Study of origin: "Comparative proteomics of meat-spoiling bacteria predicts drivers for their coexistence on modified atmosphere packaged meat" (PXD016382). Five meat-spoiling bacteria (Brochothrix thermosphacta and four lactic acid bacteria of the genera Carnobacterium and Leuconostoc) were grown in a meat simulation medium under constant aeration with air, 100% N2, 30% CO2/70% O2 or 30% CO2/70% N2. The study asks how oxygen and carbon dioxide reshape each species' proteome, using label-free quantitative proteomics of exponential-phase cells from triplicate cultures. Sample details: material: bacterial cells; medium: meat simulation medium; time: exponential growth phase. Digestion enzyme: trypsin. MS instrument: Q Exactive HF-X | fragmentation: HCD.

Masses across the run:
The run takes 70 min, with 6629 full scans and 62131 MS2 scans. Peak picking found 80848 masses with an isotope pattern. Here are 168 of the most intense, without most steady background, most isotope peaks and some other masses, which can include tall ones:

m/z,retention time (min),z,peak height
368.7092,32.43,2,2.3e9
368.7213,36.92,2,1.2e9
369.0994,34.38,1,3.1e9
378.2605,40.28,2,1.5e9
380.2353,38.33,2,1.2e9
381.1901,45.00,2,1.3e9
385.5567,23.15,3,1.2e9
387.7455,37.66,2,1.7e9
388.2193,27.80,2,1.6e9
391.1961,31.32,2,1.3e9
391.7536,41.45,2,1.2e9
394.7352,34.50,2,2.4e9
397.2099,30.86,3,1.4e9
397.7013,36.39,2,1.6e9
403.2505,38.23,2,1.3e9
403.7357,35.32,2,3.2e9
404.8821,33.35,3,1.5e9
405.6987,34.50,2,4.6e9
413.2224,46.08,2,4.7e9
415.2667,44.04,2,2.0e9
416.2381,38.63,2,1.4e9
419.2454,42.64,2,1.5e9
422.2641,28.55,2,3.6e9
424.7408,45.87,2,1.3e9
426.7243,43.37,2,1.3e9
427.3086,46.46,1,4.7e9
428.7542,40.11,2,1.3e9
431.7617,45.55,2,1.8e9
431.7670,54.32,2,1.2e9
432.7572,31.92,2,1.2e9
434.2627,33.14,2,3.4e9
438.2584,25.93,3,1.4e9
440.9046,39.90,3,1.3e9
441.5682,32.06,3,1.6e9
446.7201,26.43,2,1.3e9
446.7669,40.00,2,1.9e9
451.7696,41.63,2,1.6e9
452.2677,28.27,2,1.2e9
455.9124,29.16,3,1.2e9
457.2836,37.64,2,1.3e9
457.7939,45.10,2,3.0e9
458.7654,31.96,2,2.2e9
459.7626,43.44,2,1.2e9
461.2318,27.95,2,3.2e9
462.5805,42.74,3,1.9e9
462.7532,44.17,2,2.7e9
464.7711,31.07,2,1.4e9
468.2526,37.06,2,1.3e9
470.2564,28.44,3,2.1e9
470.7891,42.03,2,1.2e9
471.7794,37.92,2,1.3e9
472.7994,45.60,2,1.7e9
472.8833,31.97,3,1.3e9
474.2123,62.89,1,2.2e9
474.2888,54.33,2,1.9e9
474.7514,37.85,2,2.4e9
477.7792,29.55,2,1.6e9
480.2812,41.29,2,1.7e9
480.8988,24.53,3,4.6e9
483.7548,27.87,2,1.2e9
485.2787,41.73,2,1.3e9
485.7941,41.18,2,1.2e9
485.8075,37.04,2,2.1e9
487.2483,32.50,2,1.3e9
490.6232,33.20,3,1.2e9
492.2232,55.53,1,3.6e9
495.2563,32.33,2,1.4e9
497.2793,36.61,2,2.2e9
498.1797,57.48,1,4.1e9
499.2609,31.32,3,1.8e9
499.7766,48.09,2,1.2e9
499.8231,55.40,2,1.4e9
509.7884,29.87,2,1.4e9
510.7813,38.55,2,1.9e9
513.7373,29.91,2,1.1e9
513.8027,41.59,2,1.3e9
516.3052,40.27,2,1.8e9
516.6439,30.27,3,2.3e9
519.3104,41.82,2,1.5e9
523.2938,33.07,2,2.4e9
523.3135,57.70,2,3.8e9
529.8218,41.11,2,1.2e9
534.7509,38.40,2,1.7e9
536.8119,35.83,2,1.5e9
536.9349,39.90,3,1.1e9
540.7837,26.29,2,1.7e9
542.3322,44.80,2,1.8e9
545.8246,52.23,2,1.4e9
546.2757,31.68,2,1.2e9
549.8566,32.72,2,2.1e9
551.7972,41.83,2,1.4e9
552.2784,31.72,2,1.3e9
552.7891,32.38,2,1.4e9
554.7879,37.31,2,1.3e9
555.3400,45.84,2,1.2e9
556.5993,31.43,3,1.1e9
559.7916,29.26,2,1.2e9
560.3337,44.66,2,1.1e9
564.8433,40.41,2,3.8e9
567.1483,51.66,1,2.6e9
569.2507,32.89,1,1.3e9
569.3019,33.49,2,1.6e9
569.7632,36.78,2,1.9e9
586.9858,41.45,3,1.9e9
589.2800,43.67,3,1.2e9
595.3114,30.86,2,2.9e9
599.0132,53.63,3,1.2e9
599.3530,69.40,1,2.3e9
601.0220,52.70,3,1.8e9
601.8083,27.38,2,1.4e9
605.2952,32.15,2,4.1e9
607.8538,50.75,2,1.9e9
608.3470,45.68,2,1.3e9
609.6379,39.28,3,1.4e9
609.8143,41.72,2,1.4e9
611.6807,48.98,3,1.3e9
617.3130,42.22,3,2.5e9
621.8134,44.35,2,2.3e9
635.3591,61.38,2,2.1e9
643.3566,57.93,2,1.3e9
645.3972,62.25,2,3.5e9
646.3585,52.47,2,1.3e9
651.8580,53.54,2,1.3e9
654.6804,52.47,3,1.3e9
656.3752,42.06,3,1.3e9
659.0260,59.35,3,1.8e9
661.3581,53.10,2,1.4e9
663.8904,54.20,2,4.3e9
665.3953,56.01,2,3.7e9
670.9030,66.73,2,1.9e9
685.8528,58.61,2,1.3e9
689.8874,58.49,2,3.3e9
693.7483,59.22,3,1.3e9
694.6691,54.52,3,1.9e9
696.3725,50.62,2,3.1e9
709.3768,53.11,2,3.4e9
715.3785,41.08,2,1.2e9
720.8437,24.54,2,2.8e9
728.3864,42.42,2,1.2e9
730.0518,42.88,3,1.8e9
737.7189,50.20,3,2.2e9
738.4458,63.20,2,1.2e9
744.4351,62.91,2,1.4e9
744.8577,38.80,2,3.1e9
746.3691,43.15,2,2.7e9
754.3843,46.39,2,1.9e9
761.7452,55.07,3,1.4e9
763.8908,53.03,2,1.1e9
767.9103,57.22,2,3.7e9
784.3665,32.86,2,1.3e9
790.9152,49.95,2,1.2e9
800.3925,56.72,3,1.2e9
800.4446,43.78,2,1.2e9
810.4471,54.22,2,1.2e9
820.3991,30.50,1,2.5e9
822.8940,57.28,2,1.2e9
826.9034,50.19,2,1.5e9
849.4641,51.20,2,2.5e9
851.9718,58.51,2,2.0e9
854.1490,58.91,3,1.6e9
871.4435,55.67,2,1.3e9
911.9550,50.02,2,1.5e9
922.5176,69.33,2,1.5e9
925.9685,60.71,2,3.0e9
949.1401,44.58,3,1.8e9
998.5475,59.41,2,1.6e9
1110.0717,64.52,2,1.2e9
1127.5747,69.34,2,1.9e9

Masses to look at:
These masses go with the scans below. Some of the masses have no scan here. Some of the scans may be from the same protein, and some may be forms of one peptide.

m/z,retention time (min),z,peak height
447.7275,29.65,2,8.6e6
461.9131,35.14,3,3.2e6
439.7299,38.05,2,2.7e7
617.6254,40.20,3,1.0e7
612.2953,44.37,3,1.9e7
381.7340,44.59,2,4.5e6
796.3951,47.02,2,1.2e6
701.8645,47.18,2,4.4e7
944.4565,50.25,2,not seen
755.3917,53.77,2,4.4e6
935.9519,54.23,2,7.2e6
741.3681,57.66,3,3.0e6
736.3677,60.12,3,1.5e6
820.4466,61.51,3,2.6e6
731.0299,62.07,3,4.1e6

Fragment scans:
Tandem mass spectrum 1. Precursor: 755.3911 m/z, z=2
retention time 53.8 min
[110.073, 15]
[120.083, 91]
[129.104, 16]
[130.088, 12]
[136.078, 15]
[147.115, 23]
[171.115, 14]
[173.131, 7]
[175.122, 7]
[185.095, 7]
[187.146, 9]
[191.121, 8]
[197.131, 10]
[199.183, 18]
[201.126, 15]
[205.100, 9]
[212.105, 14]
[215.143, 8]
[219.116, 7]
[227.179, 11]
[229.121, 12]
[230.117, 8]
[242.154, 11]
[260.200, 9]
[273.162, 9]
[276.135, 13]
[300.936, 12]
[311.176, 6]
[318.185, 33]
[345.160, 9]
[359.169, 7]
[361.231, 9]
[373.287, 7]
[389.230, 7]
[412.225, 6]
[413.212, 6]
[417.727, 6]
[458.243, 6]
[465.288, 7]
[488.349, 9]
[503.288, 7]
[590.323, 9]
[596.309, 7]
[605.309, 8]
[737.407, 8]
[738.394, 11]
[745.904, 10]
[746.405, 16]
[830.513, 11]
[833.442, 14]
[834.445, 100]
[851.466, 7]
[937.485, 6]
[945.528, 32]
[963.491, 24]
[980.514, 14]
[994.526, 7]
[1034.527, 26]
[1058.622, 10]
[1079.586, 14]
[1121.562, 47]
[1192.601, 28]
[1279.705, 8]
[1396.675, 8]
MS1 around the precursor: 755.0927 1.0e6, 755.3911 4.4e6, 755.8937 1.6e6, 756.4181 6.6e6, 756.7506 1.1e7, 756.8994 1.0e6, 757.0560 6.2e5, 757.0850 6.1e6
Fragment annotation: 120.08 F immonium, 129.10 y1-H2O+, 130.09 y1-NH3+, 147.12 y1+, 171.12 b2+, 191.12 internal FA-CO, 205.10 internal GF, 212.11 internal ASA-H2O, 219.12 internal FA, 230.12 internal ASA, 318.19 b3+, 417.73 y7++, 458.24 b5-H2O+, 503.29 y4+, 590.32 y5+, 834.45 y7+, 963.49 y8+, 1034.53 y9+, 1121.56 y10+, 1192.60 y11+
Sequences that fit:
- IGFASAEPFSNLEK: very high, 98%
From: tRNA epoxyqueuosine(34) reductase QueG (queG, A0AAW9KA88)

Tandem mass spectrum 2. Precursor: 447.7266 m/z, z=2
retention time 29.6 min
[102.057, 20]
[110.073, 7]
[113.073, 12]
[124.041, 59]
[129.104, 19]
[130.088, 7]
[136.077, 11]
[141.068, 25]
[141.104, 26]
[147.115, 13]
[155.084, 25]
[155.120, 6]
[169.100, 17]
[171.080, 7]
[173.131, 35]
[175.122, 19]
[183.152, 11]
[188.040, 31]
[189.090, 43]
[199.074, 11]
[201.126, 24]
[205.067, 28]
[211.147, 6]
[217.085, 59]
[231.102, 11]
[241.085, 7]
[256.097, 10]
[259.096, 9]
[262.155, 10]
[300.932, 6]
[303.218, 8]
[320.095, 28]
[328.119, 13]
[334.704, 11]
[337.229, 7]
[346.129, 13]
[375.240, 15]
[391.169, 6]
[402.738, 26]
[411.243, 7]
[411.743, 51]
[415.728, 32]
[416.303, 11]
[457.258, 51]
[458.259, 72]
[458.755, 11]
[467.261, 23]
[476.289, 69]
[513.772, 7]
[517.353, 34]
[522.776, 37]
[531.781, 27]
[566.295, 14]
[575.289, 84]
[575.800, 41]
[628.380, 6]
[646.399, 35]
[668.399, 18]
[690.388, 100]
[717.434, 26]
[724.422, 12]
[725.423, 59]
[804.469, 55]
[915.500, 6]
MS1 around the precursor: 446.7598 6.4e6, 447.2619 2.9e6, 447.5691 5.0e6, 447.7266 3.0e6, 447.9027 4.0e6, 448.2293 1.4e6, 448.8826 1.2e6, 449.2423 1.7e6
Fragment annotation: 141.07 b2-CH4SO+, 175.12 y1+, 205.07 b2+, 256.10 b3-CH4SO+, 262.16 y2+, 320.10 b3+, 375.24 y3+, 415.73 prec-CH4SO++, 476.29 y4+, 690.39 y6+
Sequences that fit:
- GM(ox)DVTLSR: very high, 99%
From: Peptide chain release factor 3 (prfC, A0AAW9K0V8)

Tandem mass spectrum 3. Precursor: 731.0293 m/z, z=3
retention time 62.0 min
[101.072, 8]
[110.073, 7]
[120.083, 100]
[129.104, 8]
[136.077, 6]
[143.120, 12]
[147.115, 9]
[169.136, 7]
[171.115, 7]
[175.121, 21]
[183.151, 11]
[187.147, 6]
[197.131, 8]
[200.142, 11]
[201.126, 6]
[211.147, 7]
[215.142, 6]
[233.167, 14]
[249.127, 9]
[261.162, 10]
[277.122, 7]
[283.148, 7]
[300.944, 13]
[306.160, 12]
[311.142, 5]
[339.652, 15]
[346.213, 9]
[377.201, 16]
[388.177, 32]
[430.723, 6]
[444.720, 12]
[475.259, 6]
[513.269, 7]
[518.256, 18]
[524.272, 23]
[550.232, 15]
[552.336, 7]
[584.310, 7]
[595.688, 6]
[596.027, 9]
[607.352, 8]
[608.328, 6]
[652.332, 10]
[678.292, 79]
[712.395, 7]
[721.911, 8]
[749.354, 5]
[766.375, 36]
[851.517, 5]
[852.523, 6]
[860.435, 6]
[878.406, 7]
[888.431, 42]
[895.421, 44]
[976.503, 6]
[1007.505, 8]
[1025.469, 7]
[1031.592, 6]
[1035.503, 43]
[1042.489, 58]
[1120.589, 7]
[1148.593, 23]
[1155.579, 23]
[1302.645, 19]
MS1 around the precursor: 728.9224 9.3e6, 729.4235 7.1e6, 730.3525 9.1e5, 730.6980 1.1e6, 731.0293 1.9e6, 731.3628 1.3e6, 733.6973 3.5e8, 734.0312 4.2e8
Fragment annotation: 101.07 Q immonium, 120.08 F immonium, 136.08 Y immonium, 175.12 y1+, 183.15 internal PL-CO, 211.15 internal PL, 233.17 internal LF-CO, 249.13 internal FE-CO, 261.16 internal LF, 277.12 internal FE, 306.16 y2+, 339.65 b5++, 377.20 y3+, 388.18 b6++, 444.72 b7++, 518.26 b8++, 524.27 y4+, 550.23 b4+, 652.33 y5+, 678.29 b5+, 749.35 y6-NH3+, 766.38 y6+, 860.44 a7+, 888.43 b7+, 895.42 y7+, 1007.51 a8+, 1025.47 y8-NH3+, 1035.50 b8+, 1042.49 y8+, 1120.59 a9+, 1148.59 b9+, 1155.58 y9+, 1302.65 y10+
Sequences that fit:
- DRYDQPLFLFENQFAMR via the M+1 peak: very high, 99%
From: Peptide chain release factor 3 (prfC, A0AAW9K0V8)

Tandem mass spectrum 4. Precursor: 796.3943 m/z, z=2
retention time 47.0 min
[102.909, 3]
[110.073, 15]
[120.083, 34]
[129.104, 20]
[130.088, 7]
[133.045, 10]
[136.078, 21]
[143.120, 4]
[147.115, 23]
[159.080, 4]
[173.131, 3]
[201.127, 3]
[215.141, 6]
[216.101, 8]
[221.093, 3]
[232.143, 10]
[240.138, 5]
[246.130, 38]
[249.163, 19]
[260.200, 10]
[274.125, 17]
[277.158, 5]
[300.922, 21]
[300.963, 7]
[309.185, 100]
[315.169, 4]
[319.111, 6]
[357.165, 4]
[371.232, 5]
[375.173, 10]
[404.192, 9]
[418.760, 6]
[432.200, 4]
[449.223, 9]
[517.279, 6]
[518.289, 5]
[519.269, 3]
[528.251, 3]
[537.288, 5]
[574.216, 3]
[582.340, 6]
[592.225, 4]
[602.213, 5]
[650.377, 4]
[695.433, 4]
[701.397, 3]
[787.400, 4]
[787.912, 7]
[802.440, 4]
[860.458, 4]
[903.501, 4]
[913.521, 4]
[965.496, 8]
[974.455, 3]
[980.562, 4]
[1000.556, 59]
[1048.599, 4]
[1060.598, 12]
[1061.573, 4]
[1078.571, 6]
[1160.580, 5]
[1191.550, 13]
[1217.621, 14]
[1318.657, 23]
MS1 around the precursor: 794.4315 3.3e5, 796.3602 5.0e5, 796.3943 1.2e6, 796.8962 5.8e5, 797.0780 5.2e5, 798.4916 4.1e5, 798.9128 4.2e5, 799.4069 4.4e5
Fragment annotation: 133.05 a1+, 232.14 y2+, 246.13 a2+, 274.13 b2+, 319.11 internal TGC(cam), 357.17 b3-H2O+, 375.17 b3+, 404.19 y4+, 432.20 b4+, 517.28 y5+, 574.22 b5-H2O+, 592.23 b5+, 701.40 y7+, 802.44 y8+, 903.50 y9+, 1000.56 y10+, 1160.58 y11+, 1217.62 y12+, 1318.66 y13+
Sequences that fit:
- C(cam)ITGC(cam)PTTALLGDGR: very high, 99%
From: tRNA epoxyqueuosine(34) reductase QueG (queG, A0AAW9KA88)

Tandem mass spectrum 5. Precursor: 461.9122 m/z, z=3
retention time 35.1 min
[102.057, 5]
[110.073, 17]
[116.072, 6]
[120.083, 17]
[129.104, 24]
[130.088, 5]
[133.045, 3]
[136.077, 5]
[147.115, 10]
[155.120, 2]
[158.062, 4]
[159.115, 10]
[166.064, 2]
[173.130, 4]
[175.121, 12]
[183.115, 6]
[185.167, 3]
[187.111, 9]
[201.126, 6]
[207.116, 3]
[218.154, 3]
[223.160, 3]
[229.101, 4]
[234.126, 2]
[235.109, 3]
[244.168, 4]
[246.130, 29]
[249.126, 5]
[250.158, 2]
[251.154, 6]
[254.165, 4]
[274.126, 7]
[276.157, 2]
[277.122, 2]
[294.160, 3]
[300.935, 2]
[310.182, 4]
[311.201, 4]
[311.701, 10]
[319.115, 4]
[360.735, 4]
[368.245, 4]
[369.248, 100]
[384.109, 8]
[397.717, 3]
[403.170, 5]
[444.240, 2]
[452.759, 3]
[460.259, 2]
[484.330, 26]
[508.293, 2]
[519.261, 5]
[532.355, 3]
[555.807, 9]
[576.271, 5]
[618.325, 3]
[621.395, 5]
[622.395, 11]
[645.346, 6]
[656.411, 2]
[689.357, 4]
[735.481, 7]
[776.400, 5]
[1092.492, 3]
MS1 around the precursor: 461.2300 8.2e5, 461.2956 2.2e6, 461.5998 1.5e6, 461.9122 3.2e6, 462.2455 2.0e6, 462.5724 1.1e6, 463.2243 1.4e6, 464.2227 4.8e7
Fragment annotation: 102.06 E immonium, 133.05 a1+, 175.12 y1+, 246.13 a2+, 254.17 internal PR, 274.13 b2+, 360.74 y6-NH3++, 369.25 y6++, 403.17 b3+, 484.33 y4+, 555.81 y9++
Sequences that fit:
- C(cam)IEEDPRPVIR: high, 95%
From: tRNA epoxyqueuosine(34) reductase QueG (queG, A0AAW9KA88)

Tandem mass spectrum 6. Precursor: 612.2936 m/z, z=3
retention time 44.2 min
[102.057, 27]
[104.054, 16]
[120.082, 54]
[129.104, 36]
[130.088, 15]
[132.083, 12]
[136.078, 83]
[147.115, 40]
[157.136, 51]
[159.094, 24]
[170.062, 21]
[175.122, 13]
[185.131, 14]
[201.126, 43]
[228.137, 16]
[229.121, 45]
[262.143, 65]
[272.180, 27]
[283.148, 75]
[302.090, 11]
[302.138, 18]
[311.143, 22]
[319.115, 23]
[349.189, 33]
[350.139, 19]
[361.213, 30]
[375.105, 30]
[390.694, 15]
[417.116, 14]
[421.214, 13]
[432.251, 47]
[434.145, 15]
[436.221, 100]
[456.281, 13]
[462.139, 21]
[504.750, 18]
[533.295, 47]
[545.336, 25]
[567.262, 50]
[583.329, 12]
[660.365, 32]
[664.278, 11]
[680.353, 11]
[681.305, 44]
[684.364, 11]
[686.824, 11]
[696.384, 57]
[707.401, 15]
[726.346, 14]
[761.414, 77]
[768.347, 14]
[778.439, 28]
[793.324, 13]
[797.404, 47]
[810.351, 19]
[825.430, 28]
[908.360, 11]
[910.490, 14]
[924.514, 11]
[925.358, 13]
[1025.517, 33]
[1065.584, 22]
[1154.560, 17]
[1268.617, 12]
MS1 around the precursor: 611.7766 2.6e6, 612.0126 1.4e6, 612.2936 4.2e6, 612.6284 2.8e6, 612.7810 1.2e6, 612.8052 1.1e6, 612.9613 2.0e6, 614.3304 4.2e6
Fragment annotation: 102.06 E immonium, 104.05 M immonium, 159.09 W immonium, 175.12 y1+, 272.18 a2+, 349.19 y3+, 390.69 b6-NH3++, 436.22 y4+, 456.28 b3+, 504.75 b8-NH3++, 567.26 y5+, 664.28 y6-NH3+, 681.31 y6+, 768.35 y13++, 793.32 y7-NH3+, 797.40 b6+, 810.35 y7+, 908.36 y8-NH3+, 910.49 b7+, 1025.52 b8+, 1154.56 b9+, 1268.62 b10+
Sequences that fit:
- WIRPEDLDENMSSSR: very high, 99%
From: Peptide chain release factor 3 (prfC, A0AAW9K0V8)

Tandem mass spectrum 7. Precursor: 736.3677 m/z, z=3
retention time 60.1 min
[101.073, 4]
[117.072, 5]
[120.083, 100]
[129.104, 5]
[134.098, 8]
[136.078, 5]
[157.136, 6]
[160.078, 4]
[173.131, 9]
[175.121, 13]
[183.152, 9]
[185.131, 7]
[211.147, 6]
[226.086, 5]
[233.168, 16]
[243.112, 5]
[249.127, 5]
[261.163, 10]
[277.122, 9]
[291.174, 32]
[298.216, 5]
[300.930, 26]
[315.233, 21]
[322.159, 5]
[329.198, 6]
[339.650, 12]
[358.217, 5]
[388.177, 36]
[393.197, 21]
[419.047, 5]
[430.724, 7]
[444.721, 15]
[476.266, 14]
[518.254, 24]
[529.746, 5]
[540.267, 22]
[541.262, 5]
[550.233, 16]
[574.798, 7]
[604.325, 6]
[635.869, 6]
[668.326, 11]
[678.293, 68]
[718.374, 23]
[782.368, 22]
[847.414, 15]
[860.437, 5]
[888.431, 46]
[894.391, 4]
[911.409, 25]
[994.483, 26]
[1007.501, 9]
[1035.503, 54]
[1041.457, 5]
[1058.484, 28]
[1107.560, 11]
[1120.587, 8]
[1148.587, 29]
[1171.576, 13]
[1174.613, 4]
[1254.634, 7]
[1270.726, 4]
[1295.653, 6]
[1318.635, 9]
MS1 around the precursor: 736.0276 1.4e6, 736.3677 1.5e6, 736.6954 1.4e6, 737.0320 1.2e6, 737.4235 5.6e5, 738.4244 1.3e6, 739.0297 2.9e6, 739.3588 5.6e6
Fragment annotation: 101.07 Q immonium, 120.08 F immonium, 136.08 Y immonium, 175.12 y1+, 183.15 internal PL-CO, 211.15 internal PL, 233.17 internal LF-CO, 243.11 internal NQ, 249.13 internal FE-CO, 261.16 internal LF, 277.12 internal FE, 322.16 y2+, 329.20 y3-CH4SO+, 339.65 b5++, 358.22 internal PLF, 388.18 b6++, 393.20 y3+, 444.72 b7++, 476.27 y4-CH4SO+, 518.25 b8++, 529.75 y8++, 540.27 y4+, 550.23 b4+, 574.80 b9++, 604.33 y5-CH4SO+, 668.33 y5+, 678.29 b5+, 718.37 y6-CH4SO+, 782.37 y6+, 847.41 y7-CH4SO+, 860.44 a7+, 888.43 b7+, 894.39 y7-NH3+, 911.41 y7+, 994.48 y8-CH4SO+, 1007.50 a8+, 1035.50 b8+, 1041.46 y8-NH3+, 1058.48 y8+, 1120.59 a9+, 1148.59 b9+, 1171.58 y9+, 1295.65 b10+, 1318.64 y10+
Sequences that fit:
- DRYDQPLFLFENQFAM(ox)R via the M+1 peak: high, 90%
From: Peptide chain release factor 3 (prfC, A0AAW9K0V8)

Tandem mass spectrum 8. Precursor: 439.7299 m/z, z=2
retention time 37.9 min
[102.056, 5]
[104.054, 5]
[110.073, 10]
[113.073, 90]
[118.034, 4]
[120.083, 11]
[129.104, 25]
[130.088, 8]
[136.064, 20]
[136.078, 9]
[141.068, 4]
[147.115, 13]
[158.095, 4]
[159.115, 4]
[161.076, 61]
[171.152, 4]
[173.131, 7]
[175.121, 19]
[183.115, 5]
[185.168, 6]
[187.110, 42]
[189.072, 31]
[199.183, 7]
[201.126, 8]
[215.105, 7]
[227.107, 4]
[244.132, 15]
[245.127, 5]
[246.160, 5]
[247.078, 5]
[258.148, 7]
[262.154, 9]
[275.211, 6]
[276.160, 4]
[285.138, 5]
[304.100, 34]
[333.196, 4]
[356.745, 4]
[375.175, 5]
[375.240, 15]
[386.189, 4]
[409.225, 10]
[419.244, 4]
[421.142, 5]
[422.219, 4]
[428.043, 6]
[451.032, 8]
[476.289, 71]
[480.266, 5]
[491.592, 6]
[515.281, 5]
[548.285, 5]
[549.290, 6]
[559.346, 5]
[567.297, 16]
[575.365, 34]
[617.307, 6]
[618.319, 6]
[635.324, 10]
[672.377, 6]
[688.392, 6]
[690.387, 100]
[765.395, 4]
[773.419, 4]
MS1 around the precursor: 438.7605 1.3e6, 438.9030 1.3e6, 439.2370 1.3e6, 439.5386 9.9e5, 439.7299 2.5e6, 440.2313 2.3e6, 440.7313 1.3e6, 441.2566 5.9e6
Compared with scan 2, this peptide measures about 15.99 Da lighter. Recurring here: scan 2's y1+, y2+, y3+, y4+ and y6+. Moved by the same mass: scan 2's b2+ to 189.07, b3+ to 304.10.
Fragment annotation: 104.05 M immonium, 158.10 y1-NH3+, 161.08 a2+, 173.13 internal VT-CO, 175.12 y1+, 183.12 internal VT-H2O, 187.11 internal DV-CO, 189.07 b2+, 201.13 internal VT, 215.11 internal DV, 245.13 y2-NH3+, 247.08 internal MD, 262.15 y2+, 304.10 b3+, 375.24 y3+, 476.29 y4+, 617.31 b6+, 672.38 y6-H2O+, 690.39 y6+
Sequences that fit:
- GMDVTLSR: very high, 99%
From: Peptide chain release factor 3 (prfC, A0AAW9K0V8)

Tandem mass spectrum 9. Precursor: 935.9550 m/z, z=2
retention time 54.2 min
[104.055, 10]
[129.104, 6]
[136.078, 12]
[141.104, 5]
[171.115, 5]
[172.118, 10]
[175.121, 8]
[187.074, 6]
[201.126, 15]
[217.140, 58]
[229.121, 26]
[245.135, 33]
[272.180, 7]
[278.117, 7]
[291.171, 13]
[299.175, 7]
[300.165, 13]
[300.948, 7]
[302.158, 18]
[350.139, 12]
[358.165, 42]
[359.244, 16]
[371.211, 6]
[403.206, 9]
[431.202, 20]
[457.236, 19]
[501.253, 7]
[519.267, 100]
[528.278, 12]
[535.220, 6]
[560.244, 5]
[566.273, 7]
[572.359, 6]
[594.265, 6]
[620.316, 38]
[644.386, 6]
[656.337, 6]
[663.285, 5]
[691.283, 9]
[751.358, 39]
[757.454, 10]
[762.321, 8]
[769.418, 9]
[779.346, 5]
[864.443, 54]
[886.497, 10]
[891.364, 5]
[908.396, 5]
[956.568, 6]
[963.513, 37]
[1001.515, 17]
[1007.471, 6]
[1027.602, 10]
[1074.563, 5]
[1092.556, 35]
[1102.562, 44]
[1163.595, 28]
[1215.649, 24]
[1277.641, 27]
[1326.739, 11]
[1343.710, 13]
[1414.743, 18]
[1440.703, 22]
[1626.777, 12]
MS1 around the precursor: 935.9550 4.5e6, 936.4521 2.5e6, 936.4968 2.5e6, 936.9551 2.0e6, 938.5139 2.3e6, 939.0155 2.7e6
Fragment annotation: 104.06 M immonium, 129.10 y1-H2O+, 136.08 Y immonium, 171.12 internal LG, 187.07 internal GE, 217.14 a2+, 245.14 b2+, 278.12 internal YN, 291.17 y3+, 302.16 b3+, 350.14 internal GEY, 403.21 a4+, 431.20 b4+, 501.25 y5-H2O+, 519.27 y5+, 566.27 a5+, 594.27 b5+, 620.32 y6+, 691.28 b6-NH3+, 751.36 y7+, 762.32 b7-NH3+, 779.35 b7+, 864.44 y8+, 891.36 b8-NH3+, 908.40 b8+, 963.51 y9+, 1007.47 b9+, 1092.56 y10+, 1163.60 y11+, 1277.64 y12+, 1440.70 y13+, 1626.78 y15+
Sequences that fit:
- MLGEYNAEVIMTPMGSK: very high, 99%
From: Peptide chain release factor 3 (prfC, A0AAW9K0V8)
Probably mixed in: DLEVAQLTDENANVALR (2+), giving 175.12 y1+, 229.12 b2+, 358.17 b3+, 359.24 y3+, 457.24 b4+, 572.36 y5+, 656.34 b6+, 769.42 b7+, 1001.52 y9+, 1102.56 y10+, 1215.65 y11+, 1343.71 y12+, 1414.74 y13+

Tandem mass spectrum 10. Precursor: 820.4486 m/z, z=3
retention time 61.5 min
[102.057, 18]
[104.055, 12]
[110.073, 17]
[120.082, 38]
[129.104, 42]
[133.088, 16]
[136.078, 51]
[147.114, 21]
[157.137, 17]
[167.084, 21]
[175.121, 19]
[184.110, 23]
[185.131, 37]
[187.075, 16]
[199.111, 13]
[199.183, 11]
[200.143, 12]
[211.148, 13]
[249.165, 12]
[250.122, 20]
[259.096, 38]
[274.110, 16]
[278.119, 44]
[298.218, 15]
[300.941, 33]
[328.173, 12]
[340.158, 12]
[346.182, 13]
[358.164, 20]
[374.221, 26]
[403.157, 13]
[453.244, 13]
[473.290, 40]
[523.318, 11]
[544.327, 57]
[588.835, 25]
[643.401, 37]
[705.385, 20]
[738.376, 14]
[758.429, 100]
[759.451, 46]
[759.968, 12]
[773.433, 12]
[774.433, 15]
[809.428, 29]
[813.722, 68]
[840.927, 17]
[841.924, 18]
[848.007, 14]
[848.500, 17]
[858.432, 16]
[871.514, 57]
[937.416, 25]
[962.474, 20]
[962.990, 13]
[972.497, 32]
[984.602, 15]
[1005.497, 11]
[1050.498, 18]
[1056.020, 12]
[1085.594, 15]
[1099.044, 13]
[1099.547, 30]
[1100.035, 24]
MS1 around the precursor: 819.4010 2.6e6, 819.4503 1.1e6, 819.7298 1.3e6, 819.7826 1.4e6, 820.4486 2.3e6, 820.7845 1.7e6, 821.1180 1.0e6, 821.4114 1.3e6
Fragment annotation: 102.06 a1+, 104.06 M immonium, 120.08 F immonium, 175.12 y1+, 259.10 b2+, 274.11 internal DTG, 328.17 internal PMV, 340.16 b3-H2O+, 358.16 b3+, 374.22 y3+, 453.24 b4-H2O+, 473.29 y4+, 544.33 y5+, 643.40 y6+, 738.38 b13++, 758.43 y7+, 871.51 y8+, 984.60 y9+
Sequences that fit:
- EEVLFKPMVDTGELIDVAVAQR: high, 90%
From: tRNA epoxyqueuosine(34) reductase QueG (queG, A0AAW9KA88)

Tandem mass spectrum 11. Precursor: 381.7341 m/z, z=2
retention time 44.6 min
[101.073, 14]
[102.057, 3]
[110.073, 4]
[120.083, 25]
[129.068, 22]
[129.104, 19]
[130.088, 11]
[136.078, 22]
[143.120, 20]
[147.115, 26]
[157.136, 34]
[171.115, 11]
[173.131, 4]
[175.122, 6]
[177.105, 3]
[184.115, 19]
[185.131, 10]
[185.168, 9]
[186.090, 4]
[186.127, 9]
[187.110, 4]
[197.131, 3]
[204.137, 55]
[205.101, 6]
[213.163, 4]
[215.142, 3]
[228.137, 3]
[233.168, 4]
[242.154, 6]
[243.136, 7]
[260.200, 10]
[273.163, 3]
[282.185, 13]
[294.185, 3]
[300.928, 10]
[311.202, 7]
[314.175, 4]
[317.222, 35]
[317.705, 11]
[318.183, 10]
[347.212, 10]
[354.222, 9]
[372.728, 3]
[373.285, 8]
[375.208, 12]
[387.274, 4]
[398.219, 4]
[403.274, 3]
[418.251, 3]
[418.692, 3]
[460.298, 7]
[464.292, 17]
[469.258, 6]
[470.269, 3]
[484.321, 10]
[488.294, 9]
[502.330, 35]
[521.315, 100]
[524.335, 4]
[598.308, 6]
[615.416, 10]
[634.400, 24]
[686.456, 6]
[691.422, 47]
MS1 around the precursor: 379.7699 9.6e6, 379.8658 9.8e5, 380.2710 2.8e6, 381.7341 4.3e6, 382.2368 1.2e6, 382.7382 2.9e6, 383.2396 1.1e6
Fragment annotation: 101.07 a2+, 120.08 F immonium, 129.07 b2+, 129.10 y1-H2O+, 130.09 y1-NH3+, 143.12 internal GL-CO, 147.12 y1+, 171.12 internal GL, 177.11 internal GF-CO, 186.13 y2-H2O+, 187.11 y2-NH3+, 204.14 y2+, 205.10 internal GF, 228.14 internal GLG, 242.15 b3+, 317.22 y3+, 317.71 y6++, 318.18 internal LGF, 372.73 prec-H2O++, 375.21 internal GLGF, 464.29 y4+, 521.32 y5+, 634.40 y6+, 691.42 y7+
Sequences that fit:
- AGLGFIGK: very high, 99%
From: tRNA epoxyqueuosine(34) reductase QueG (queG, A0AAW9KA88)

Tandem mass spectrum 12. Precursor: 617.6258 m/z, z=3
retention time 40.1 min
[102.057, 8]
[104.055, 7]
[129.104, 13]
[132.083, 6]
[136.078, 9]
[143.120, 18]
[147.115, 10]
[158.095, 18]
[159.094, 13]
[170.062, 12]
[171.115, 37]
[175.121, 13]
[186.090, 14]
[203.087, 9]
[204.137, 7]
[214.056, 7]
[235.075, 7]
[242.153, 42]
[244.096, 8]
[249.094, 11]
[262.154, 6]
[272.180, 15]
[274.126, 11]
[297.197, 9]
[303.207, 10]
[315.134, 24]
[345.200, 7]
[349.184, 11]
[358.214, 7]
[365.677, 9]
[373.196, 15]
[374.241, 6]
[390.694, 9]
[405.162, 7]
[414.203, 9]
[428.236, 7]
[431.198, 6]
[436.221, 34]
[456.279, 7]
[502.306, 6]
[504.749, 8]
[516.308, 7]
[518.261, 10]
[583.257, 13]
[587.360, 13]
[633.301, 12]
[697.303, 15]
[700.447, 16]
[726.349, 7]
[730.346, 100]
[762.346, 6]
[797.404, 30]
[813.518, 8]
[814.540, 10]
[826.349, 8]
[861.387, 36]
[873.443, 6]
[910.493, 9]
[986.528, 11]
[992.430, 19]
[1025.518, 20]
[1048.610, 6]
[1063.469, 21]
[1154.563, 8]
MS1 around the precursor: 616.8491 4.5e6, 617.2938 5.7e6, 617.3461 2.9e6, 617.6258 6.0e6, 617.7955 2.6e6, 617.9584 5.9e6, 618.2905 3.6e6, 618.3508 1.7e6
Against scan 6, this peptide measures about 16.00 Da heavier. The peaks in common include scan 6's b3+, b6+, b7+, b8+, b9+, y1+, y3+ and y4+. Moved by the same mass: that scan's y5+ to 583.26, y6+ to 697.30, y7+ to 826.35.
Fragment annotation: 102.06 E immonium, 104.06 M immonium, 158.10 y1-NH3+, 159.09 W immonium, 175.12 y1+, 262.15 y2+, 272.18 a2+, 349.18 y3+, 390.69 b6-NH3++, 405.16 y7-NH3++, 436.22 y4+, 456.28 b3+, 504.75 b8-NH3++, 583.26 y5+, 633.30 y6-CH4SO+, 697.30 y6+, 762.35 y7-CH4SO+, 797.40 b6+, 826.35 y7+, 910.49 b7+, 1025.52 b8+, 1154.56 b9+
Sequences that fit:
- WIRPEDLDENM(ox)SSSR: very high, 99%
From: Peptide chain release factor 3 (prfC, A0AAW9K0V8)
Probably mixed in: VAAMMPDDVER (2+), giving 171.12 b2+, 242.15 b3+, 373.20 b4+, 518.26 y4+, 730.35 y6+, 861.39 y7+, 992.43 y8+, 1063.47 y9+

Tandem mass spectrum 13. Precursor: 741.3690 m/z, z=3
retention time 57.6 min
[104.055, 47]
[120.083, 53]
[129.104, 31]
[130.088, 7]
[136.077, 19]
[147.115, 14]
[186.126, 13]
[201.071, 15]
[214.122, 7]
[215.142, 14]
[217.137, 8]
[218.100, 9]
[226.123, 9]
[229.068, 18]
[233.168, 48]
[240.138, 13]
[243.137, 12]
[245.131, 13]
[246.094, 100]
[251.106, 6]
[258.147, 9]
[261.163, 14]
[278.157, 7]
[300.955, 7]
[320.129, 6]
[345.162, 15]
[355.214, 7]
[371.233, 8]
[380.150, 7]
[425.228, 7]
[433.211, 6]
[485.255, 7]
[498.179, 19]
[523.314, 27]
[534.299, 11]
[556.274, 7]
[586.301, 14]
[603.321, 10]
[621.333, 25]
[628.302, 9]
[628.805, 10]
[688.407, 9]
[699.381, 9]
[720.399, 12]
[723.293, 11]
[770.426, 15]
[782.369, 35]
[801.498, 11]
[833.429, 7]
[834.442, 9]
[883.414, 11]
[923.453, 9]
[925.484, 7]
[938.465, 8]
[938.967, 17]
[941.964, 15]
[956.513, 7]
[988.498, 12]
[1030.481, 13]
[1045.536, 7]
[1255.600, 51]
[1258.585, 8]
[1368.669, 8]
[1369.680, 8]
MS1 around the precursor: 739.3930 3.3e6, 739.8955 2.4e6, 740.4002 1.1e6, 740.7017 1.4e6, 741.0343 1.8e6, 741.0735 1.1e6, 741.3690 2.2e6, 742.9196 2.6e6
Fragment annotation: 104.06 M immonium, 120.08 F immonium, 129.10 y1-H2O+, 130.09 y1-NH3+, 136.08 Y immonium, 147.12 y1+, 186.13 internal NV-CO, 214.12 internal NV, 218.10 a2+, 226.12 internal PQ, 229.07 b2-NH3+, 240.14 internal EK-H2O, 246.09 b2+, 251.11 internal SY, 258.15 internal EK, 278.16 y2+, 345.16 b3+, 371.23 internal EKL, 380.15 internal SYE, 425.23 y3+, 433.21 y7-H2O++, 534.30 internal YEKL, 556.27 y4+, 628.30 y10++, 628.81 y10++ iso1, 782.37 y6+, 883.41 y7+, 938.47 y15++, 938.97 y15++ iso1, 1030.48 y8+, 1255.60 y10+, 1368.67 y11+, 1369.68 y11+ iso1
Sequences that fit:
- MNVSYEKLPQFTPEMFMK via the M+2 peak: very high, 99%
From: Peptide chain release factor 3 (prfC, A0AAW9K0V8)

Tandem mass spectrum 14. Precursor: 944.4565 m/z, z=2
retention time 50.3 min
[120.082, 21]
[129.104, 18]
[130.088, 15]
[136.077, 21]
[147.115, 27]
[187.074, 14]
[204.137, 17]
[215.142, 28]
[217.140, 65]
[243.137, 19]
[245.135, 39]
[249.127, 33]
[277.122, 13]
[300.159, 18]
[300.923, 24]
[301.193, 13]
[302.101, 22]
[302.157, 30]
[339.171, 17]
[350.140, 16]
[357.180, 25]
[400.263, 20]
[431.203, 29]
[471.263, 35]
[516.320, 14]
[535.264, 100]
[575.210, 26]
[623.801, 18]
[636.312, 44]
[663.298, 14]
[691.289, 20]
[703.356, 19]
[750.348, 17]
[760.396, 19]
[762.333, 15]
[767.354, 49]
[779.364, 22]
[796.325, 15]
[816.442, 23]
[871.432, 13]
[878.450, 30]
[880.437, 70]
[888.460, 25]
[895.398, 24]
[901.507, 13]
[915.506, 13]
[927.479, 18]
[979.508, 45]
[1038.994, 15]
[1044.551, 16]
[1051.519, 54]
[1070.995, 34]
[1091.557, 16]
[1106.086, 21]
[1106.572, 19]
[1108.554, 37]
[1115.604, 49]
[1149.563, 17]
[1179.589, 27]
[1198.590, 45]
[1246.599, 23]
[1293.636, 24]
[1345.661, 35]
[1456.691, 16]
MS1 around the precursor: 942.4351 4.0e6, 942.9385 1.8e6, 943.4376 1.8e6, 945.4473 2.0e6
Fragment annotation: 129.10 y1-H2O+, 130.09 y1-NH3+, 136.08 Y immonium, 147.12 y1+, 217.14 a2+, 245.14 b2+, 300.16 internal LGE, 302.16 b3+, 350.14 internal GEY, 431.20 b4+, 471.26 y5-CH4SO+, 535.26 y5+, 636.31 y6+, 691.29 b6-NH3+, 703.36 y7-CH4SO+, 767.35 y7+, 816.44 y8-CH4SO+, 880.44 y8+, 915.51 y9-CH4SO+, 979.51 y9+, 1044.55 y10-CH4SO+, 1108.55 y10+, 1179.59 y11+, 1293.64 y12+, 1456.69 y13+
Sequences that fit:
- MLGEYNAEVIMTPM(ox)GSK via the M+1 peak: very high, 98%
From: Peptide chain release factor 3 (prfC, A0AAW9K0V8)

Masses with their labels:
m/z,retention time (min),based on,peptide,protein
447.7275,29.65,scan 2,GM(ox)DVTLSR,prfC
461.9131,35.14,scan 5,C(cam)IEEDPRPVIR,queG
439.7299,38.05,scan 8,GMDVTLSR,prfC
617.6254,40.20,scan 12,WIRPEDLDENM(ox)SSSR,prfC
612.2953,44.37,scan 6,WIRPEDLDENMSSSR,prfC
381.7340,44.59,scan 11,AGLGFIGK,queG
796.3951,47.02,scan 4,C(cam)ITGC(cam)PTTALLGDGR,queG
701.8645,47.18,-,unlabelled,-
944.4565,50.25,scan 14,MLGEYNAEVIMTPM(ox)GSK via the M+1 peak,prfC
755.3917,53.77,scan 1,IGFASAEPFSNLEK,queG
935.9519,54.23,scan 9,MLGEYNAEVIMTPMGSK,prfC
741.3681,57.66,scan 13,MNVSYEKLPQFTPEMFMK via the M+2 peak,prfC
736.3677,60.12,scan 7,DRYDQPLFLFENQFAM(ox)R via the M+1 peak,prfC
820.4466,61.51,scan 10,EEVLFKPMVDTGELIDVAVAQR,queG
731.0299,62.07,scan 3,DRYDQPLFLFENQFAMR via the M+1 peak,prfC

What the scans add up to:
- Scans 1, 4, 5, 10 and 11: 5 peptides of tRNA epoxyqueuosine(34) reductase QueG (queG, A0AAW9KA88). These scans cover residues 24-37, 128-157, 197-211 and 326-336 of its 386 residues.
- Scans 2, 3, 6, 7, 8, 9, 12, 13 and 14: 5 peptides of Peptide chain release factor 3 (prfC, A0AAW9K0V8). These scans cover residues 328-335, 384-401, 454-470, 474-488 and 494-510 of its 525 residues.